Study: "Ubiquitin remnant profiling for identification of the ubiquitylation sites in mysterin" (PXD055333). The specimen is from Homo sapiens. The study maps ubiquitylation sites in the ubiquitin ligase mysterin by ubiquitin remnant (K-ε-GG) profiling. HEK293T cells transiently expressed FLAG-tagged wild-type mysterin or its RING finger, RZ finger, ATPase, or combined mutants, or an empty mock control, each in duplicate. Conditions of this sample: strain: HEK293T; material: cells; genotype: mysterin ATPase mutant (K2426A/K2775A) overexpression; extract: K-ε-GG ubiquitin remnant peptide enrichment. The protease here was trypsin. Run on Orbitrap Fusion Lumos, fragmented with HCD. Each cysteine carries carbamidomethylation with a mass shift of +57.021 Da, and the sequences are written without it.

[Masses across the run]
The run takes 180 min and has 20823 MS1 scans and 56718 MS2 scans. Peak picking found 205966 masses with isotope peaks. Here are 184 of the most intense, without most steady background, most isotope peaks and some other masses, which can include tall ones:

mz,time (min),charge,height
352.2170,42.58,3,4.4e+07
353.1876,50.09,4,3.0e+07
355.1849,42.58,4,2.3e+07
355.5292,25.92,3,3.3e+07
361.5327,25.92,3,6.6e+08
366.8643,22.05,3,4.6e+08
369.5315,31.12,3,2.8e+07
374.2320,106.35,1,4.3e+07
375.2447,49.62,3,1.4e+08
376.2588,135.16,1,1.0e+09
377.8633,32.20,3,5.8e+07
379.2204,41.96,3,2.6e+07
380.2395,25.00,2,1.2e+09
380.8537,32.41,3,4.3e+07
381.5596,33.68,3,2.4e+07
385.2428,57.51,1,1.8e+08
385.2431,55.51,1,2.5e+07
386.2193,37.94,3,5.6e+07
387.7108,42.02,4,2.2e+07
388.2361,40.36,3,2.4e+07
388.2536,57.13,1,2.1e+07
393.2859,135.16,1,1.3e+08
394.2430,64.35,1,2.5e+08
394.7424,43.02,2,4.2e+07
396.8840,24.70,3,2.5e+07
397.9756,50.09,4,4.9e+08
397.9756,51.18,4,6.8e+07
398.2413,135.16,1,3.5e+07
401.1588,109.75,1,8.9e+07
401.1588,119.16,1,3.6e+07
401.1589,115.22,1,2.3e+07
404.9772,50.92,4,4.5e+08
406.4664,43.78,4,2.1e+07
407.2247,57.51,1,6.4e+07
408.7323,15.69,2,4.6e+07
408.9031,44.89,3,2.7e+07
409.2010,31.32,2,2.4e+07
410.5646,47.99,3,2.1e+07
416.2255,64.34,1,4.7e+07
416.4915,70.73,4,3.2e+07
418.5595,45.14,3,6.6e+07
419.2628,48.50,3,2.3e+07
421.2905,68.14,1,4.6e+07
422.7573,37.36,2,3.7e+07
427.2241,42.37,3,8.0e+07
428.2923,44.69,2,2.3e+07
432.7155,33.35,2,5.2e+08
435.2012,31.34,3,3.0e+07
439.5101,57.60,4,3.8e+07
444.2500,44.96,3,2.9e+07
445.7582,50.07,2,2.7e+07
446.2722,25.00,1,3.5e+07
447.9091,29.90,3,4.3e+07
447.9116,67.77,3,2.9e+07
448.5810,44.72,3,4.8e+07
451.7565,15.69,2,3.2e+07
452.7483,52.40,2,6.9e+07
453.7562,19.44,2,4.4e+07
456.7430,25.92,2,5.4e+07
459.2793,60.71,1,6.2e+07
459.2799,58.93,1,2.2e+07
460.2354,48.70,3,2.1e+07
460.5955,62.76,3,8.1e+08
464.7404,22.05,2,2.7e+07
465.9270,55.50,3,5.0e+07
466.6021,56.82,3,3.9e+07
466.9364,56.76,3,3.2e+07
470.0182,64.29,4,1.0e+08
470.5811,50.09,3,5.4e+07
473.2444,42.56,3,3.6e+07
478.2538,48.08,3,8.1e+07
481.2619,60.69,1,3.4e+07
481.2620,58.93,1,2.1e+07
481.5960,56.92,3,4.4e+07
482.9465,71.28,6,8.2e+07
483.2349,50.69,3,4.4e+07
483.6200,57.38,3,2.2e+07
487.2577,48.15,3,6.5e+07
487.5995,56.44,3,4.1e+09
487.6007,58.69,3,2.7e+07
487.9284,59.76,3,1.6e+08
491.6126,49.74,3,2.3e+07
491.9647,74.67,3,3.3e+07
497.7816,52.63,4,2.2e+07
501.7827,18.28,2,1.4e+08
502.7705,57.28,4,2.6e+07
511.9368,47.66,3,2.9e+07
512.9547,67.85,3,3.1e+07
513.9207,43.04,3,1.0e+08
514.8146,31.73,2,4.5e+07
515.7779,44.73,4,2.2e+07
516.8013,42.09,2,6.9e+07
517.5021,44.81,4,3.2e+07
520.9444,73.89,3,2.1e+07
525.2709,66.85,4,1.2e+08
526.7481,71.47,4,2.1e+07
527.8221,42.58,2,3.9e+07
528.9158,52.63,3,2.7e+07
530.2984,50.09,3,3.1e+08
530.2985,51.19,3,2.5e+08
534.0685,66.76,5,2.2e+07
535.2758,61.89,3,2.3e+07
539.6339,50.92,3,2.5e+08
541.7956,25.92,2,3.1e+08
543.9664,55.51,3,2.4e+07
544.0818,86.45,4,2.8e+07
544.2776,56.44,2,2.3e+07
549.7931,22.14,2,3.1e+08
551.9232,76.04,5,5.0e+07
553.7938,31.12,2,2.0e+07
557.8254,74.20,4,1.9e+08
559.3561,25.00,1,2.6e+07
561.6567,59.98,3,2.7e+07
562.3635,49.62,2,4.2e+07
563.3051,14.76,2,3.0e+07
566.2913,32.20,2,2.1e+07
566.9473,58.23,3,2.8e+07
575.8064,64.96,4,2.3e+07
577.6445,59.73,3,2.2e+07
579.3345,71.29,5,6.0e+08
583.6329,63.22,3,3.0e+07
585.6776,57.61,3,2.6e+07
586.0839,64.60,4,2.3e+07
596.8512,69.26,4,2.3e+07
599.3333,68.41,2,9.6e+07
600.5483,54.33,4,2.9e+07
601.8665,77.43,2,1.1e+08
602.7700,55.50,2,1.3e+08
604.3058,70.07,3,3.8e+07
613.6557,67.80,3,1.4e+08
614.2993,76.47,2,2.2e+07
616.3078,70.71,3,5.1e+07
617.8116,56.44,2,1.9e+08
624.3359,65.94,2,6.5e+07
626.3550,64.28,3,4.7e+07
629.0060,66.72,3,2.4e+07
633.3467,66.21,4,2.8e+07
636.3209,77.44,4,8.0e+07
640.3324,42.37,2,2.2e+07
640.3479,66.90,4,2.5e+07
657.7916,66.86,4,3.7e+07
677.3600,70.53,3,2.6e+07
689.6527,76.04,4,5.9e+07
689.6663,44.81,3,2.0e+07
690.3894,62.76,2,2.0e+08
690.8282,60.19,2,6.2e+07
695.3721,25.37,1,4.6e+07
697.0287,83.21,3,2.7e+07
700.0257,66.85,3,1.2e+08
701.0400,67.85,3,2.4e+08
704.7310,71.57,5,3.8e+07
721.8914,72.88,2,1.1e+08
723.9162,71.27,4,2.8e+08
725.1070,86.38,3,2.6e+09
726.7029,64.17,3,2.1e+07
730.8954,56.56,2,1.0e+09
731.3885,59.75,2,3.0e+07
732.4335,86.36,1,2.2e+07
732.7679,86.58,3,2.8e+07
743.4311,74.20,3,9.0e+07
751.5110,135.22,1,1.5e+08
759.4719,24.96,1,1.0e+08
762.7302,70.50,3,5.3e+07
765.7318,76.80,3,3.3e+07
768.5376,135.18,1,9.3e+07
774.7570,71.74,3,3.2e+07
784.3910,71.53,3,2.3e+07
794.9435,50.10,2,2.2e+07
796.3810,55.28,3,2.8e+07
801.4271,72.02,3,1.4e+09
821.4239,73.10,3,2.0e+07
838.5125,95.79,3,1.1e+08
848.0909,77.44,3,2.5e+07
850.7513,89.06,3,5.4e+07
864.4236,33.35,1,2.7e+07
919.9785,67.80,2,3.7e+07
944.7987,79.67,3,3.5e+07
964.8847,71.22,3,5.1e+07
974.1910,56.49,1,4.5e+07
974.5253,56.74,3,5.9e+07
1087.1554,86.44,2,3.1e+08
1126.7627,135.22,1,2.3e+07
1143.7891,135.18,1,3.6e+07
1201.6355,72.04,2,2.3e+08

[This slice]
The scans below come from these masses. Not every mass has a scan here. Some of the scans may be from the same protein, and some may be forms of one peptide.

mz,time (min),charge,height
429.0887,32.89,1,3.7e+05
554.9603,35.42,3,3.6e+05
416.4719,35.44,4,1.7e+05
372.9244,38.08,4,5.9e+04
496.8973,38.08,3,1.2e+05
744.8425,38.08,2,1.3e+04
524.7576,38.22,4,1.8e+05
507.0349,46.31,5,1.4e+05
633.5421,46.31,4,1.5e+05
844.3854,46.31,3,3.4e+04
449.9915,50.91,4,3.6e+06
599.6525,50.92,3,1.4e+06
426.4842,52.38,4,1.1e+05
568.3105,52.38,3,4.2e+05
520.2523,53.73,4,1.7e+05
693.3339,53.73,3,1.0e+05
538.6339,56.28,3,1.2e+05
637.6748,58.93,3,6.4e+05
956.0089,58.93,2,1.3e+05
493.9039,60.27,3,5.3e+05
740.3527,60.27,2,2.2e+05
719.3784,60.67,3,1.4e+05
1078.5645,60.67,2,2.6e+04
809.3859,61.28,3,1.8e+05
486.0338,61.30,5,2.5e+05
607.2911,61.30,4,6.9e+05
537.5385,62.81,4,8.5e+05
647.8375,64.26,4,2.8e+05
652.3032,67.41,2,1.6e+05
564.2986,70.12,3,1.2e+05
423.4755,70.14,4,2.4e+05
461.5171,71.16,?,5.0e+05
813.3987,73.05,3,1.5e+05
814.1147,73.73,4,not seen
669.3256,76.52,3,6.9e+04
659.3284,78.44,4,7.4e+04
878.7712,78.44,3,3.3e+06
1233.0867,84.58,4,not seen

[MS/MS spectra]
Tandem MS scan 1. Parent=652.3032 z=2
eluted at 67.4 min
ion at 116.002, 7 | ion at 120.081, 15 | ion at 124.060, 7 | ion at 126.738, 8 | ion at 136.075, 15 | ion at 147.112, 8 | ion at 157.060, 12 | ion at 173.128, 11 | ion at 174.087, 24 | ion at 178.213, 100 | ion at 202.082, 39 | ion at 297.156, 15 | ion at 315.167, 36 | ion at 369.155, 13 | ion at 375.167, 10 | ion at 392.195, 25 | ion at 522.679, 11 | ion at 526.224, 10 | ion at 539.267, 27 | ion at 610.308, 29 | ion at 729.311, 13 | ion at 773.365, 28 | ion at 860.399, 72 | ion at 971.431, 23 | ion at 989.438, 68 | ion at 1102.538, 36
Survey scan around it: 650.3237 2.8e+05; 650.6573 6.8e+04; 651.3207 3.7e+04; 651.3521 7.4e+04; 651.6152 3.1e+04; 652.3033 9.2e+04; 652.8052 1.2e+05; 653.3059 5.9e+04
Peak identities: 120.081 = immonium F | 136.075 = immonium Y | 147.112 = y1 | 174.087 = a2 | 202.082 = b2 | 297.156 = b3-H2O | 315.167 = b3 | 375.167 = y3-NH3 | 392.195 = y3 | 539.267 = y4 | 610.308 = y5 | 773.365 = y6 | 860.399 = y7 | 971.431 = y8-H2O | 989.438 = y8 | 1102.538 = y9
Candidates, best first:
#1 NSLESYAFNMK, probability 99%
Protein: Heat shock cognate 71 kDa protein (HSPA8, P11142)

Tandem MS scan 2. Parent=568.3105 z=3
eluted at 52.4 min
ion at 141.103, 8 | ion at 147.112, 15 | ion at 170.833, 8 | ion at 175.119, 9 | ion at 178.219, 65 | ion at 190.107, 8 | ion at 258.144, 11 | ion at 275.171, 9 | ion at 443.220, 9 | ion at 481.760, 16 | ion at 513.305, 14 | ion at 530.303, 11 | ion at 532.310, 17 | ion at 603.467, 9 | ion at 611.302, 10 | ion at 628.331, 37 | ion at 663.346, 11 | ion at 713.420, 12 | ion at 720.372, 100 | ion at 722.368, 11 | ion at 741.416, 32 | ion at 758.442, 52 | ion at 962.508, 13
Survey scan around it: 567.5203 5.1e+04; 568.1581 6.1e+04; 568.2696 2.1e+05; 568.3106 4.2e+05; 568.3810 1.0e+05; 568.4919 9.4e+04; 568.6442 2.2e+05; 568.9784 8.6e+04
Peak identities: 147.112 = y1 | 258.144 = y2-NH3 | 275.171 = y2 | 481.760 = y8++ | 513.305 = b5 | 532.310 = y5 | 611.302 = b6-NH3 | 628.331 = b6 | 663.346 = y6 | 713.420 = a7 | 720.372 = y7 | 741.416 = b7 | 962.508 = y8
Candidates, best first:
#1 KGDIVDIK(gg)GMGTVQK, probability 99%
Protein: Large ribosomal subunit protein eL21 (RPL21, P46778)

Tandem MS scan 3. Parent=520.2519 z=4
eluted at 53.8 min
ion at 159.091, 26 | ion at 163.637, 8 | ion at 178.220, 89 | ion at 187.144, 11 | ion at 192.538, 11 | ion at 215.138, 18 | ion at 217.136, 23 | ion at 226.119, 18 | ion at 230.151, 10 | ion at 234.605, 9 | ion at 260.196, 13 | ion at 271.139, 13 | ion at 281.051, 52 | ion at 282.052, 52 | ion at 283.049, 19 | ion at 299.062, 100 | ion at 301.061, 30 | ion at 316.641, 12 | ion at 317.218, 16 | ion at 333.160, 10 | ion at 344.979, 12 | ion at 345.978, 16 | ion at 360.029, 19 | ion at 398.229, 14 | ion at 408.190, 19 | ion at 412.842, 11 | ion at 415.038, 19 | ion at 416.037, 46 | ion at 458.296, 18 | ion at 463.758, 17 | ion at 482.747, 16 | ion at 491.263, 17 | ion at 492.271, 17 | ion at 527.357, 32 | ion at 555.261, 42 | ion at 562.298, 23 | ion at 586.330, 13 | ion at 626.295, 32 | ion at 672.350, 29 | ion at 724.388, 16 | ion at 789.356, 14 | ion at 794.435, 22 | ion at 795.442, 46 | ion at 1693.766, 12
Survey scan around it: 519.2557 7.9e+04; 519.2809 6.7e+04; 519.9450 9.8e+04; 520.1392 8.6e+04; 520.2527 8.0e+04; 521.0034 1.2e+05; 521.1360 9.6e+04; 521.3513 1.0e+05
Peak identities: 226.119 = b2-H2O | 230.151 = y2-CH4SO | 408.190 = y3 | 491.263 = y4-CH4SO | 555.261 = y4 | 562.298 = y5-CH4SO | 626.295 = y5 | 789.356 = y6
Candidates, best first:
#1 DKVSSK(gg)NSLESYAFNM(ox)K, probability 60%
#2 DK(gg)VSSKNSLESYAFNM(ox)K, probability 30%
Protein: Heat shock cognate 71 kDa protein (HSPA8, P11142)

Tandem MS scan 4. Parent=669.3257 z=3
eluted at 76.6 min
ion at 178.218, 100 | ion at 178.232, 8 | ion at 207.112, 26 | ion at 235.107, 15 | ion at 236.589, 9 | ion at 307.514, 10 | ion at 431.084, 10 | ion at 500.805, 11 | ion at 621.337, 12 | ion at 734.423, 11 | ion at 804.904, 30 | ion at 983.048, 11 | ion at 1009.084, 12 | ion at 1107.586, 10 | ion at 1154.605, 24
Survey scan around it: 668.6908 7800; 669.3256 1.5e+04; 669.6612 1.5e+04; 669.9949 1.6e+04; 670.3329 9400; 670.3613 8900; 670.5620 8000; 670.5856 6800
Peak identities: 207.112 = a2 | 235.107 = b2 | 621.337 = y4 | 734.423 = y5 | 804.904 = y13++ | 1154.605 = y9
Candidates, best first:
#1 SFYPEEVSSM(ox)VLTK(gg)MK, probability 85%
Protein: Heat shock cognate 71 kDa protein (HSPA8, P11142)

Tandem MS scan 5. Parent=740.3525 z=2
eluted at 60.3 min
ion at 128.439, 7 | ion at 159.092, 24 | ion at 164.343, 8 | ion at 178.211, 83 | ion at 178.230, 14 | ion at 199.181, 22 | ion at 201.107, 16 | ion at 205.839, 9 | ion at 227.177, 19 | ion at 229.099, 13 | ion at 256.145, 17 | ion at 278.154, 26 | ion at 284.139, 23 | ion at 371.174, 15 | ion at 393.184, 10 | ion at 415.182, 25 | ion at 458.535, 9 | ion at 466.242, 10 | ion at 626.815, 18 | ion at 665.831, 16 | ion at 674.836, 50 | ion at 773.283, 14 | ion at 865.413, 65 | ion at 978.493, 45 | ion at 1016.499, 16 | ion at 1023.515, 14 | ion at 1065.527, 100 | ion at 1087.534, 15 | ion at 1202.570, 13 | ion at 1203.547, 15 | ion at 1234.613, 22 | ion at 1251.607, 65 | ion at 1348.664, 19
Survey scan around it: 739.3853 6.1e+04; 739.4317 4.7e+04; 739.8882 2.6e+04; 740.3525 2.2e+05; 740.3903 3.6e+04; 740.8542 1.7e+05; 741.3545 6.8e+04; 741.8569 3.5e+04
Peak identities: 159.092 = immonium W | 201.107 = a2 | 229.099 = b2 | 256.145 = PW-CO internal | 278.154 = y2 | 284.139 = PW internal | 371.174 = PWS internal | 393.184 = y3 | 415.182 = b3 | 665.831 = y10-H2O++ | 674.836 = y10++ | 865.413 = y6 | 978.493 = y7 | 1065.527 = y8 | 1087.534 = b8 | 1202.570 = b9 | 1251.607 = y9 | 1348.664 = y10
Candidates, best first:
#1 MPWSITEK(gg)DMK, probability 98%
Protein: Exosome complex exonuclease RRP44 (DIS3, Q9Y2L1)

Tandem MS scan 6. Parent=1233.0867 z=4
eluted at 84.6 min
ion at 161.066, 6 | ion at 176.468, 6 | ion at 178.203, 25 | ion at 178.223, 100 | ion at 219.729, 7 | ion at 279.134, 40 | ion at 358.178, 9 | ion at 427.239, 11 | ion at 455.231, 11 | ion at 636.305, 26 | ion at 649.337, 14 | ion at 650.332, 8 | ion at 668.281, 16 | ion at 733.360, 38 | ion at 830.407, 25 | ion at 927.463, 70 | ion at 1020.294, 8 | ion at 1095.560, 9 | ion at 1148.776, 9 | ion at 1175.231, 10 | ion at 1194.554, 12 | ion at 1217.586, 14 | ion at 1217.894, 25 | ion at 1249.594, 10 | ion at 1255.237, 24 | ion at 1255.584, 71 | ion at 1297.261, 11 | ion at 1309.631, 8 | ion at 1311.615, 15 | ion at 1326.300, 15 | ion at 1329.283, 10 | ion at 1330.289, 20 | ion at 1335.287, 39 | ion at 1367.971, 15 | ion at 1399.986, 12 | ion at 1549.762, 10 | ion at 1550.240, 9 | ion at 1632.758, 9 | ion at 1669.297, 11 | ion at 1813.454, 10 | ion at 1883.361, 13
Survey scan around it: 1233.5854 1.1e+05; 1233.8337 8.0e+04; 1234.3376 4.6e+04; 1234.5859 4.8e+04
Peak identities: none
Candidates, best first: unassigned

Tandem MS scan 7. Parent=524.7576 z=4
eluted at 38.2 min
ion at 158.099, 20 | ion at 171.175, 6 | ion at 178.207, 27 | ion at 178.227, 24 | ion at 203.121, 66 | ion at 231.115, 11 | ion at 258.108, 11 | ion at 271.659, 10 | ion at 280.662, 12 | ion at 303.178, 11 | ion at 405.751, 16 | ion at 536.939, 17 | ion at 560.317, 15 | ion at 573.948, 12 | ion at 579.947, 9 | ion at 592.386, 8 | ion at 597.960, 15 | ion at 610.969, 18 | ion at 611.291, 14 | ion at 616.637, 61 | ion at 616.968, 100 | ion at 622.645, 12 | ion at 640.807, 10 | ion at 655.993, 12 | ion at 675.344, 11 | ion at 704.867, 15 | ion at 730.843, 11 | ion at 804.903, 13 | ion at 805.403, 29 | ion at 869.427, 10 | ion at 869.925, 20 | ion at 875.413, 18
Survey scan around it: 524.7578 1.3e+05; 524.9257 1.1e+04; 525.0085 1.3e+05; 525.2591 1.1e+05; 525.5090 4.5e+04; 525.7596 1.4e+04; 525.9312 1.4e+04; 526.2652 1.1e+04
Peak identities: 203.121 = a2 | 231.115 = b2 | 271.659 = y4-H2O++ | 280.662 = y4++ | 303.178 = y2 | 536.939 = y12+++ | 560.317 = y4 | 579.947 = y13+++ | 611.291 = b9++ | 622.645 = y14+++ | 640.807 = y9++ | 675.344 = y5 | 704.867 = y10++ | 804.903 = y12++ | 869.427 = y13++ | 869.925 = y13++ M+1 | 875.413 = y7
Candidates, best first:
#1 MVQEAEKYK(gg)AEDEKQR, probability 65%
#2 MVQEAEK(gg)YKAEDEKQR, probability 30%
Protein: Heat shock cognate 71 kDa protein (HSPA8, P11142)

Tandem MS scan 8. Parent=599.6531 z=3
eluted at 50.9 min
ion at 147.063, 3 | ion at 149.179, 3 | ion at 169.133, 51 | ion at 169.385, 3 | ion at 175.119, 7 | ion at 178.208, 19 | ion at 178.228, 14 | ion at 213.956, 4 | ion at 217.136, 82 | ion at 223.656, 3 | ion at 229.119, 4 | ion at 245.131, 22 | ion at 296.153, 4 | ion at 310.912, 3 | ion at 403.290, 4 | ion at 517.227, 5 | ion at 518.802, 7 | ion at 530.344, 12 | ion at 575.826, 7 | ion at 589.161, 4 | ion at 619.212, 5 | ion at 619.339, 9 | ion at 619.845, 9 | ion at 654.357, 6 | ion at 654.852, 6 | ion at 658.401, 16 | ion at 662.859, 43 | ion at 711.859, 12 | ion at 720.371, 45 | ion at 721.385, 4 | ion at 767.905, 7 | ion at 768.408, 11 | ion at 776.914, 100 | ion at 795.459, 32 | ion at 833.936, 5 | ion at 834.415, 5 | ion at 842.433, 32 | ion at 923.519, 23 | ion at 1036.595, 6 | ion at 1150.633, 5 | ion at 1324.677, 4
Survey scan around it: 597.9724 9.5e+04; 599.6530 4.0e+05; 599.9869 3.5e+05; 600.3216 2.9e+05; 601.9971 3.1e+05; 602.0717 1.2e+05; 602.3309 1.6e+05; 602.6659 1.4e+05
Peak identities: 175.119 = y1 | 217.136 = a2 | 229.119 = LD internal | 245.131 = b2 | 518.802 = y7++ | 530.344 = y3 | 575.826 = y8++ | 619.339 = y9++ | 619.845 = y9++ M+1 | 658.401 = y4 | 662.859 = y10++ | 711.859 = y11-NH3++ | 720.371 = y11++ | 767.905 = y12-H2O++ | 768.408 = y12-NH3++ | 776.914 = y12++ | 795.459 = y5 | 842.433 = y13++ | 923.519 = y6 | 1036.595 = y7 | 1150.633 = y8
Candidates, best first:
#1 IMLDSSNLQHQK(gg)IR, probability 99%
Protein: Exosome complex exonuclease RRP44 (DIS3, Q9Y2L1)

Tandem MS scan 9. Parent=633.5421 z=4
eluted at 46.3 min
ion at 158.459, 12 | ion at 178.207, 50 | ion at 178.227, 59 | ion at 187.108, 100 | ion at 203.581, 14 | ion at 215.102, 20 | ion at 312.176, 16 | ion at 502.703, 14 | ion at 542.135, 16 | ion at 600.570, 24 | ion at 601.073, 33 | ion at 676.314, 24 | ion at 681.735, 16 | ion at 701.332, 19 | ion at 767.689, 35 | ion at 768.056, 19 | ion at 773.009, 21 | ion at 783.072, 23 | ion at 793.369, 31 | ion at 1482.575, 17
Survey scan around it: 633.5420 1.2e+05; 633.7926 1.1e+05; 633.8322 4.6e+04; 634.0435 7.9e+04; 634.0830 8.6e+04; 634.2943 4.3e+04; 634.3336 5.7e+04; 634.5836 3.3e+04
Peak identities: 187.108 = a2 | 215.102 = b2 | 312.176 = y2 | 676.314 = y10++ | 701.332 = y15+++ | 773.009 = y17+++ | 793.369 = y6
Candidates, best first:
#1 DVTNNQEK(gg)HFYTFTNEHHR, probability 90%
Protein: Exosome complex exonuclease RRP44 (DIS3, Q9Y2L1)

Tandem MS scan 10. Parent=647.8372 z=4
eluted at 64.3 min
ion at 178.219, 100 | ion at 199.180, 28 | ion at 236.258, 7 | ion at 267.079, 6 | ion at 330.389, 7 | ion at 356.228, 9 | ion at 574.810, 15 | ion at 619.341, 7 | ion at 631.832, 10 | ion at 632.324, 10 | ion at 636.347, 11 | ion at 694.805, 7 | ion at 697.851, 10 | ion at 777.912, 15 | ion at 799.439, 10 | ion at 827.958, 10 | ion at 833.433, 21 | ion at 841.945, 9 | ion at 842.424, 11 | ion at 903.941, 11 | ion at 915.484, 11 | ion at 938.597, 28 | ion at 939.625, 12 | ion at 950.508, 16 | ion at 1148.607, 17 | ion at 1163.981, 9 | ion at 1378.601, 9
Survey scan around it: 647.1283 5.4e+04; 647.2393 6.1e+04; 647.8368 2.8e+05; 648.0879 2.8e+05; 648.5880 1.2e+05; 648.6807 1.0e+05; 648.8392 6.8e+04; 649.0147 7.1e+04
Peak identities: 199.180 = a2 | 574.810 = y10++ | 631.832 = y11++ | 636.347 = y5 | 950.508 = y8 | 1148.607 = y10
Candidates, best first:
#1 LIGDAAK(gg)NQVAMNPTNTVFDAKR, probability 60%
Protein: Heat shock cognate 71 kDa protein (HSPA8, P11142), if the peptide is right

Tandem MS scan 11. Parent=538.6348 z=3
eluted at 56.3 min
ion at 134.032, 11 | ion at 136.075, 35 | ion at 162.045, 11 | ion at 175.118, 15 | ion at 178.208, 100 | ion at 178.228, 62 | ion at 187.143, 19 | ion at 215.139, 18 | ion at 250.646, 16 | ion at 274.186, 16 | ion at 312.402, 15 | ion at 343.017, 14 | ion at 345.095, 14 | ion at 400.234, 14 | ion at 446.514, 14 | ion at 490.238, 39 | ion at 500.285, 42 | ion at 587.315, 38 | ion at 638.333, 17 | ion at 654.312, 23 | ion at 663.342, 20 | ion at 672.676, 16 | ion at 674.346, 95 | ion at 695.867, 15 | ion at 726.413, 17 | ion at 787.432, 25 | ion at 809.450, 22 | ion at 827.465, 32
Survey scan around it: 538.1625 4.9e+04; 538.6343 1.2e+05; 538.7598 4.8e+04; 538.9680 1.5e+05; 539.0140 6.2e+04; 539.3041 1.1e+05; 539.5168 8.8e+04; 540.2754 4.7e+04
Peak identities: 175.118 = y1 | 215.139 = a2 | 250.646 = y4++ | 274.186 = y2 | 500.285 = y4 | 587.315 = y5 | 674.346 = y6 | 726.413 = b6 | 787.432 = y7 | 809.450 = b7-H2O | 827.465 = b7
Candidates, best first:
#1 IEK(gg)GALTLSSPEVR, probability 99%
Protein: Exosome complex exonuclease RRP44 (DIS3, Q9Y2L1)

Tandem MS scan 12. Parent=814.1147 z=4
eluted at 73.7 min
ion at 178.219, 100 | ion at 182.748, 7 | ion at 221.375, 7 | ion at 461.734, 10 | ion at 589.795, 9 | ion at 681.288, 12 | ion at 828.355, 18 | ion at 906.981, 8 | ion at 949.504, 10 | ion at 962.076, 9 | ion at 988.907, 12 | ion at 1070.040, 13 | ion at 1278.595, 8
Peak identities: 589.795 = b11++ | 681.288 = y6 | 828.355 = y7 | 988.907 = y16++
Candidates, best first:
#1 AQQMHTGPVLDVCWSDDGSK(gg)VFTASCDK, probability 60%
Protein: mRNA export factor RAE1 (RAE1, P78406), if the peptide is right

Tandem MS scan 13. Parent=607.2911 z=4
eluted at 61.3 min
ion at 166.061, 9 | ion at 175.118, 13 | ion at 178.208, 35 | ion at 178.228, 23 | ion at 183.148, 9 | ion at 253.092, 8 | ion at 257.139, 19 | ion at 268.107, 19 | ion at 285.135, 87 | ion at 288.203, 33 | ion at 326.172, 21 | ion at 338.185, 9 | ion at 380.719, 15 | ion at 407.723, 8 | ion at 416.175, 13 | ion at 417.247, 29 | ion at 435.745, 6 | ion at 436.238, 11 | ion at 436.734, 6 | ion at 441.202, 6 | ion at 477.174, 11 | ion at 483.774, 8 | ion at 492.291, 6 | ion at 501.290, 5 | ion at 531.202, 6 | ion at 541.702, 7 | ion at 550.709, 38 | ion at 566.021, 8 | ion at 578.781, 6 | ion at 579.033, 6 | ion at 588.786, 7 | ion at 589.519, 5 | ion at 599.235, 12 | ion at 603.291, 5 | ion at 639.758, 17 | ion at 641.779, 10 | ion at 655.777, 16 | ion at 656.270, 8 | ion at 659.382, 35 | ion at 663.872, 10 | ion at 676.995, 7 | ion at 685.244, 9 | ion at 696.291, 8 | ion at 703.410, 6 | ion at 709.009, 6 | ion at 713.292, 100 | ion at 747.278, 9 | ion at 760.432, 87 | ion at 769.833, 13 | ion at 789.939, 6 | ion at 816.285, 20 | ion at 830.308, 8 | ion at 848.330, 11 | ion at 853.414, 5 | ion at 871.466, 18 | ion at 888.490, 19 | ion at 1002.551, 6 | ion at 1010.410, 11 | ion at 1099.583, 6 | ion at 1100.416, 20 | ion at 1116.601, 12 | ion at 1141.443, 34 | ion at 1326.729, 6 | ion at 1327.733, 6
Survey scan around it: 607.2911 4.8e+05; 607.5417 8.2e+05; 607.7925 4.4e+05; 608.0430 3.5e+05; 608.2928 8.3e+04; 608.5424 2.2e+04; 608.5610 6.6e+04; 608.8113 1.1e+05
Peak identities: 175.118 = y1 | 253.092 = HD internal | 257.139 = a2 | 285.135 = b2 | 288.203 = y2 | 326.172 = DPI internal | 380.719 = y5++ | 416.175 = b3 | 417.247 = y3 | 435.745 = y6-H2O++ | 436.238 = y6-NH3++ | 492.291 = y7-H2O++ | 501.290 = y7++ | 531.202 = b4 | 541.702 = b9-H2O++ | 550.709 = b9++ | 599.235 = b10++ | 655.777 = b11++ | 659.382 = y4 | 663.872 = y10++ | 713.292 = b12++ | 747.278 = b6 | 760.432 = y5 | 769.833 = b13++ | 830.308 = b7-H2O | 848.330 = b7 | 871.466 = y6-NH3 | 888.490 = y6 | 1099.583 = y8-NH3 | 1100.416 = b9 | 1116.601 = y8 | 1326.729 = y10 | 1327.733 = y10 M+1
Candidates, best first:
#1 FHMDSETHDPIDLQTK(gg)ELR, probability 99%
Protein: Exosome complex exonuclease RRP44 (DIS3, Q9Y2L1)

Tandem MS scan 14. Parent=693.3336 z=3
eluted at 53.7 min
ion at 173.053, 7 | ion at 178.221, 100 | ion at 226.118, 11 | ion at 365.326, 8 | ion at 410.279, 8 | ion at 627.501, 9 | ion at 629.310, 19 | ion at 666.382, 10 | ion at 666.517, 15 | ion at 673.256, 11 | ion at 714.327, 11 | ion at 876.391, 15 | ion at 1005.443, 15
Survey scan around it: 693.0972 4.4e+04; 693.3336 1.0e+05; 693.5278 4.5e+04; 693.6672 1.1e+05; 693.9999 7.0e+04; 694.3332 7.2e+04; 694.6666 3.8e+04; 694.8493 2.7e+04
Peak identities: 226.118 = b2-H2O | 876.391 = y7 | 1005.443 = y8
Candidates, best first:
#1 DKVSSK(gg)NSLESYAFNM(ox)K, probability 35%
#2 DK(gg)VSSKNSLESYAFNM(ox)K, probability 25%
Protein: Heat shock cognate 71 kDa protein (HSPA8, P11142), if the peptide is right

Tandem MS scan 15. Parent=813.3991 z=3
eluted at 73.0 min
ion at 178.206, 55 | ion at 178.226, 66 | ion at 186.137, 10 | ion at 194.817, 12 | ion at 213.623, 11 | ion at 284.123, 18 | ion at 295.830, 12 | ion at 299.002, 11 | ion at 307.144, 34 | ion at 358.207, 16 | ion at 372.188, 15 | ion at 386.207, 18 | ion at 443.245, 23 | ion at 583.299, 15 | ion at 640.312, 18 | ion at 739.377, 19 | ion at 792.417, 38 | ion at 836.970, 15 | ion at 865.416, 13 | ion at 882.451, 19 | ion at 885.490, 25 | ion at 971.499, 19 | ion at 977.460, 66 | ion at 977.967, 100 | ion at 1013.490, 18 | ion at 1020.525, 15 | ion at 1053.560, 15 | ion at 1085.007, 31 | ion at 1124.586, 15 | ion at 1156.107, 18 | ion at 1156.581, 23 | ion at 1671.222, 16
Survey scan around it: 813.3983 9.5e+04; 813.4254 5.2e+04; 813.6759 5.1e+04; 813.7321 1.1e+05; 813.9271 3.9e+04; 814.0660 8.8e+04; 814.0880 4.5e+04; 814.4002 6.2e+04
Peak identities: 284.123 = PAD internal | 307.144 = y2 | 640.312 = y5 | 739.377 = y6 | 977.460 = y17++ | 977.967 = y17++ M+1 | 1085.007 = y20++
Candidates, best first:
#1 VGLSGAPADACSTAQK(gg)AVGYICK, probability 90%
Protein: N-acylneuraminate cytidylyltransferase (CMAS, Q8NFW8)

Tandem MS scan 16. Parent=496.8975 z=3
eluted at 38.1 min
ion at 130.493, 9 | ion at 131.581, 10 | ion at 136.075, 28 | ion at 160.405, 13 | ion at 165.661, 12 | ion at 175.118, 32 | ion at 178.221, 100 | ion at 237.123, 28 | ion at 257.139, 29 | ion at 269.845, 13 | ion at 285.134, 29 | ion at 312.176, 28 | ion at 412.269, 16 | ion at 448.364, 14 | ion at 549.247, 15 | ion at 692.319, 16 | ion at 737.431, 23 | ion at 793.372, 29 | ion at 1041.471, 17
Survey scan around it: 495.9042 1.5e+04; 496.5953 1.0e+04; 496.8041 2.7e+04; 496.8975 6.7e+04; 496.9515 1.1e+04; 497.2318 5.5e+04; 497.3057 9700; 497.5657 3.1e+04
Peak identities: 136.075 = immonium Y | 175.118 = y1 | 257.139 = a2 | 285.134 = b2 | 312.176 = y2 | 549.247 = b4 | 692.319 = y5 | 793.372 = y6 | 1041.471 = y8
Candidates, best first:
#1 HFYTFTNEHHR, probability 99%
Protein: Exosome complex exonuclease RRP44 (DIS3, Q9Y2L1)

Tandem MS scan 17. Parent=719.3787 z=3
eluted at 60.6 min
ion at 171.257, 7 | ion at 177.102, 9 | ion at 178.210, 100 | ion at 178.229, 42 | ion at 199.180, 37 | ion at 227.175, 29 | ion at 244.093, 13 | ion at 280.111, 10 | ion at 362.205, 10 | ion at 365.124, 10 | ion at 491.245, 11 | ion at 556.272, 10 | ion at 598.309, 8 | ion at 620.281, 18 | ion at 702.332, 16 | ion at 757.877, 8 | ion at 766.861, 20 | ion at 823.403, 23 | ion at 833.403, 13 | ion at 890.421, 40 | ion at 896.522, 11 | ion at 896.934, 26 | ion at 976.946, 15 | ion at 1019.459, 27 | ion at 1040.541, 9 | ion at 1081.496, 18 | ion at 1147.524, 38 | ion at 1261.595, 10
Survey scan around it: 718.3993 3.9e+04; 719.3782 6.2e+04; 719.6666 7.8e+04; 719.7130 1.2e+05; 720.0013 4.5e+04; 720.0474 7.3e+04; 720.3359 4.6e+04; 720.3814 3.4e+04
Peak identities: 199.180 = a2 | 227.175 = b2 | 362.205 = y3 | 491.245 = y4 | 620.281 = y5 | 702.332 = y6-NH3 | 833.403 = y7 | 890.421 = y8 | 896.522 = b7 | 1019.459 = y9 | 1147.524 = y11
Candidates, best first:
#1 LLAK(gg)VEQLGAEGNVEESQK, probability 99%
Protein: Putative RNA-binding protein Luc7-like 2 (LUC7L2, Q9Y383)

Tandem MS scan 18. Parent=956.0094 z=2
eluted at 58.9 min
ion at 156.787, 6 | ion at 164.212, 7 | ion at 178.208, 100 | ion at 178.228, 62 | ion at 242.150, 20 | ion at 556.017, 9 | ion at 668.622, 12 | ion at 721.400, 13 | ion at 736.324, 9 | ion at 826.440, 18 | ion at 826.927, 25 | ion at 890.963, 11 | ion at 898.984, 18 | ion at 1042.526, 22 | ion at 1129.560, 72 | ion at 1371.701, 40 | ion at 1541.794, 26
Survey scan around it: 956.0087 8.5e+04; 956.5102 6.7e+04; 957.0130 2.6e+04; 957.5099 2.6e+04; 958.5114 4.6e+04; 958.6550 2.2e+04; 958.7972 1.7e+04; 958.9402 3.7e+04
Peak identities: 242.150 = b2 | 721.400 = y6 | 826.440 = y14-H2O++ | 826.927 = y14-NH3++ | 890.963 = y15-NH3++ | 1042.526 = y9 | 1129.560 = y10 | 1371.701 = y11 | 1541.794 = y13
Candidates, best first:
#1 LQQGIK(gg)SGTYLQGTFR, probability 90%
Protein: Exosome complex exonuclease RRP44 (DIS3, Q9Y2L1)

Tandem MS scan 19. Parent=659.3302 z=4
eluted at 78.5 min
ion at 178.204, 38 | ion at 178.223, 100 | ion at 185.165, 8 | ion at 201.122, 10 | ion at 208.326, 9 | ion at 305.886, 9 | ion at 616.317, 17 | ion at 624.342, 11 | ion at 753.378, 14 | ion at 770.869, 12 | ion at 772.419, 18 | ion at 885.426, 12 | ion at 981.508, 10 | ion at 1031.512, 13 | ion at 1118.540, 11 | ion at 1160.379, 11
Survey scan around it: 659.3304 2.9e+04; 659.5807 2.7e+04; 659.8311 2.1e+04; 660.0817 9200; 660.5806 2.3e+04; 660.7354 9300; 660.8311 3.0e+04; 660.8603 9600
Peak identities: 616.317 = y5 | 753.378 = b7 | 770.869 = y14++ | 772.419 = y7 | 981.508 = b9 | 1031.512 = y9 | 1118.540 = y10
Candidates, best first:
#1 (ac)-SK(gg)GPAVGIDLGTTYSCVGVFQHGK, probability 90%
Protein: Heat shock cognate 71 kDa protein (HSPA8, P11142)

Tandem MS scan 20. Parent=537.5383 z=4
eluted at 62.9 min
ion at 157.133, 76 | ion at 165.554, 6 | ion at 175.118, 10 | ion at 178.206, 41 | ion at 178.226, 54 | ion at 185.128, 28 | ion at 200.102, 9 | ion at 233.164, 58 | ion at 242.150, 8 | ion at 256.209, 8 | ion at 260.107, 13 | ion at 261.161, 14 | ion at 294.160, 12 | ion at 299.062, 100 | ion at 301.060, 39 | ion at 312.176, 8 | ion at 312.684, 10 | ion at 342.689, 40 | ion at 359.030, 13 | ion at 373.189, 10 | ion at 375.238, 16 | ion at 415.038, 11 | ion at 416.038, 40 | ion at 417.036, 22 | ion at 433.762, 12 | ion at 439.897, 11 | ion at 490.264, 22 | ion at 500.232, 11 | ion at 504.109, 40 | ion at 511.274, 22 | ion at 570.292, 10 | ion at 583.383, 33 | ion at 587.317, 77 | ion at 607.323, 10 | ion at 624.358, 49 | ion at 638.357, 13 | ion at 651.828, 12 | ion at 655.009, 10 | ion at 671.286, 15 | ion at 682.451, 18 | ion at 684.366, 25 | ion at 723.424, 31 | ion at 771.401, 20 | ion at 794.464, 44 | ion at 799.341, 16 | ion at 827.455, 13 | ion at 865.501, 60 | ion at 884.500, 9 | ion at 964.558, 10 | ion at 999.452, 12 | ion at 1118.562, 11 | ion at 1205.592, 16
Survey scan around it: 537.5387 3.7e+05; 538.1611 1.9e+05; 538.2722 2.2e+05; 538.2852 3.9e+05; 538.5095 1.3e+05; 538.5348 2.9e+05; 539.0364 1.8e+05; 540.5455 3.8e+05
Peak identities: 157.133 = a2 | 175.118 = y1 | 185.128 = b2 | 200.102 = GAA internal | 242.150 = IAG internal | 312.176 = y2 | 312.684 = y5++ | 511.274 = y4 | 607.323 = y5-NH3 | 624.358 = y5 | 655.009 = y19+++ | 723.424 = y6 | 794.464 = y7 | 865.501 = y8 | 964.558 = y9
Candidates, best first:
#1 AIAGGDEK(gg)GAAQVAAVLAQHR, probability 90%
Protein: Sharpin (SHARPIN, Q9H0F6)

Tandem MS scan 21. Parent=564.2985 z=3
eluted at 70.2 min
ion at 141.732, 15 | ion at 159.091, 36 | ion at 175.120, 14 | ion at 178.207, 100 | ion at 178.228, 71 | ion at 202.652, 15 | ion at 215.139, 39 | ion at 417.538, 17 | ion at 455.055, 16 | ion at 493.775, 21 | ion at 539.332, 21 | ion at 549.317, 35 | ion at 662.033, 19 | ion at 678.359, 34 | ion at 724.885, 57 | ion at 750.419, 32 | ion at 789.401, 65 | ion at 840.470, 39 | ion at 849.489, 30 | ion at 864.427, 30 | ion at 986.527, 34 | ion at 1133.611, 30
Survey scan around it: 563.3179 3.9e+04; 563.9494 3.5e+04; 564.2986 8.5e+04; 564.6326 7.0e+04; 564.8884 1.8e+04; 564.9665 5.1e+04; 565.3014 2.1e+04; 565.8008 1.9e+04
Peak identities: 215.139 = a2 | 493.775 = y7++ | 724.885 = y11++ | 750.419 = y5 | 789.401 = y12++ | 849.489 = y6 | 986.527 = y7 | 1133.611 = y8
Candidates, best first:
#1 IEDTVFHVFDK(gg)VK, probability 85%
#2 IEDTVFHVFDKVK(gg), probability 15%
Protein: Exosome complex exonuclease RRP44 (DIS3, Q9Y2L1)

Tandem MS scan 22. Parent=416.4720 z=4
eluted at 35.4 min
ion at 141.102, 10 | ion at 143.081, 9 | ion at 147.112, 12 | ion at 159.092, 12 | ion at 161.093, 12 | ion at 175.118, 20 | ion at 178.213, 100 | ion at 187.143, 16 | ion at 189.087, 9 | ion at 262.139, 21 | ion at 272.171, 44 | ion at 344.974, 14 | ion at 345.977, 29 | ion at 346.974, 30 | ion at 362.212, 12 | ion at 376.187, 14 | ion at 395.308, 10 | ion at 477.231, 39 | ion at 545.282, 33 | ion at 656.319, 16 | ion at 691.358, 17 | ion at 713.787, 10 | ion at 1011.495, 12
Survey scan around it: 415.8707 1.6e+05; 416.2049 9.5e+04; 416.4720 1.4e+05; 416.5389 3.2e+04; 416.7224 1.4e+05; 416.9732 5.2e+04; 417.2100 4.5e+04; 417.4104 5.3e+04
Peak identities: 147.112 = y1 | 161.093 = a2 | 189.087 = b2 | 262.139 = y2 | 376.187 = y3 | 477.231 = y4 | 691.358 = y6
Candidates, best first:
#1 STGKENK(gg)ITITNDK, probability 45%
#2 STGK(gg)ENKITITNDK, probability 45%
Protein: Heat shock cognate 71 kDa protein (HSPA8, P11142) (or a close relative)

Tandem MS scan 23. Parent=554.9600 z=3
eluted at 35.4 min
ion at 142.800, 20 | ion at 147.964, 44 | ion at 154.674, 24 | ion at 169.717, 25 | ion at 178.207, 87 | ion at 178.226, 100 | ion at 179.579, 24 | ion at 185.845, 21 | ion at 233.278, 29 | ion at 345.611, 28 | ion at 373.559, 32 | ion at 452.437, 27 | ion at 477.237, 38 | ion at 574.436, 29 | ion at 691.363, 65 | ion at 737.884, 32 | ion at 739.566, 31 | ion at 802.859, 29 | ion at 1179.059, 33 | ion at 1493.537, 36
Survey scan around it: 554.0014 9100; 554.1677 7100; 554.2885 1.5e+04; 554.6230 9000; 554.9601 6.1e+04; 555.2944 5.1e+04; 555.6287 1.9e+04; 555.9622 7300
Peak identities: 477.237 = y4 | 691.363 = y6 | 737.884 = y12++
Candidates, best first:
#1 STGK(gg)ENKITITNDK, probability 30%
#2 STGKENK(gg)ITITNDK, probability 30%
Protein: Heat shock cognate 71 kDa protein (HSPA8, P11142) (or a close relative), if the peptide is right

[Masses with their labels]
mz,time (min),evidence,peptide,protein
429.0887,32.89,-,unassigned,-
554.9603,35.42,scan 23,STGK(gg)ENKITITNDK (only a guess),"HSPA8 (or a close relative), if the peptide is right"
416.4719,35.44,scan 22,STGKENK(gg)ITITNDK (site uncertain),HSPA8 (or a close relative)
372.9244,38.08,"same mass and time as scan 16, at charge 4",HFYTFTNEHHR,DIS3
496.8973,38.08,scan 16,HFYTFTNEHHR,DIS3
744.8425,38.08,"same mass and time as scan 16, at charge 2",HFYTFTNEHHR,DIS3
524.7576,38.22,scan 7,MVQEAEKYK(gg)AEDEKQR (site uncertain),HSPA8
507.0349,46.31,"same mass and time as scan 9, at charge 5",DVTNNQEK(gg)HFYTFTNEHHR,DIS3
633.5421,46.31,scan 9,DVTNNQEK(gg)HFYTFTNEHHR,DIS3
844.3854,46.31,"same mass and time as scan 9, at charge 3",DVTNNQEK(gg)HFYTFTNEHHR,DIS3
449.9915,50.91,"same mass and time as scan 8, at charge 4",IMLDSSNLQHQK(gg)IR,DIS3
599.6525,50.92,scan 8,IMLDSSNLQHQK(gg)IR,DIS3
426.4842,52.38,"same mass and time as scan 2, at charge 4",KGDIVDIK(gg)GMGTVQK,RPL21
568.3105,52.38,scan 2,KGDIVDIK(gg)GMGTVQK,RPL21
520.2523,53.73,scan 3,DKVSSK(gg)NSLESYAFNM(ox)K (site uncertain),HSPA8
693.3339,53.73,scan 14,DKVSSK(gg)NSLESYAFNM(ox)K (only a guess),"HSPA8, if the peptide is right"
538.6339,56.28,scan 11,IEK(gg)GALTLSSPEVR,DIS3
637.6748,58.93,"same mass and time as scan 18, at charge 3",LQQGIK(gg)SGTYLQGTFR,DIS3
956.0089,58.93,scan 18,LQQGIK(gg)SGTYLQGTFR,DIS3
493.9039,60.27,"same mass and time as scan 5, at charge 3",MPWSITEK(gg)DMK,DIS3
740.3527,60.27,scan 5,MPWSITEK(gg)DMK,DIS3
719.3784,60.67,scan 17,LLAK(gg)VEQLGAEGNVEESQK,LUC7L2
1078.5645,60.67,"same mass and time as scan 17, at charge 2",LLAK(gg)VEQLGAEGNVEESQK,LUC7L2
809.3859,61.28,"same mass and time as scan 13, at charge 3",FHMDSETHDPIDLQTK(gg)ELR,DIS3
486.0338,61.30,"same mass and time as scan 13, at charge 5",FHMDSETHDPIDLQTK(gg)ELR,DIS3
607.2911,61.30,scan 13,FHMDSETHDPIDLQTK(gg)ELR,DIS3
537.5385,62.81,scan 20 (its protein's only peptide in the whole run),AIAGGDEK(gg)GAAQVAAVLAQHR,SHARPIN (rests on one peptide)
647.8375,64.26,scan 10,LIGDAAK(gg)NQVAMNPTNTVFDAKR (uncertain),"HSPA8, if the peptide is right"
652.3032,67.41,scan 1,NSLESYAFNMK,HSPA8
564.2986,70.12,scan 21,IEDTVFHVFDK(gg)VK (site uncertain),DIS3
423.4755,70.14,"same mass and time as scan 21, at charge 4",IEDTVFHVFDK(gg)VK (site uncertain),DIS3
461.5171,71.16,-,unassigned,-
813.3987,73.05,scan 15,VGLSGAPADACSTAQK(gg)AVGYICK,CMAS
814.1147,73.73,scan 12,AQQMHTGPVLDVCWSDDGSK(gg)VFTASCDK (uncertain),"RAE1, if the peptide is right"
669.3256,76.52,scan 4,SFYPEEVSSM(ox)VLTK(gg)MK,HSPA8
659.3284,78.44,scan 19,(ac)-SK(gg)GPAVGIDLGTTYSCVGVFQHGK,HSPA8
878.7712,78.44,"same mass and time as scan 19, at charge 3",(ac)-SK(gg)GPAVGIDLGTTYSCVGVFQHGK,HSPA8
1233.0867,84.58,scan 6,unassigned,-

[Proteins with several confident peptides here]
- Scans 1, 3, 4, 7, 19 and 22: 6 peptides of Heat shock cognate 71 kDa protein (HSPA8, P11142). These scans cover residues 2-25, 113-128, 494-507 and 518-550 of its 646 residues. 1 of the peptides could also come from a close relative. Scans 10, 14 and 23 may belong here too.
- Scans 5, 8, 9, 11, 13, 16, 18 and 21: 8 peptides of Exosome complex exonuclease RRP44 (DIS3, Q9Y2L1). These scans cover residues 111-129, 237-252, 455-465, 625-657, 896-908 and 911-924 of its 958 residues.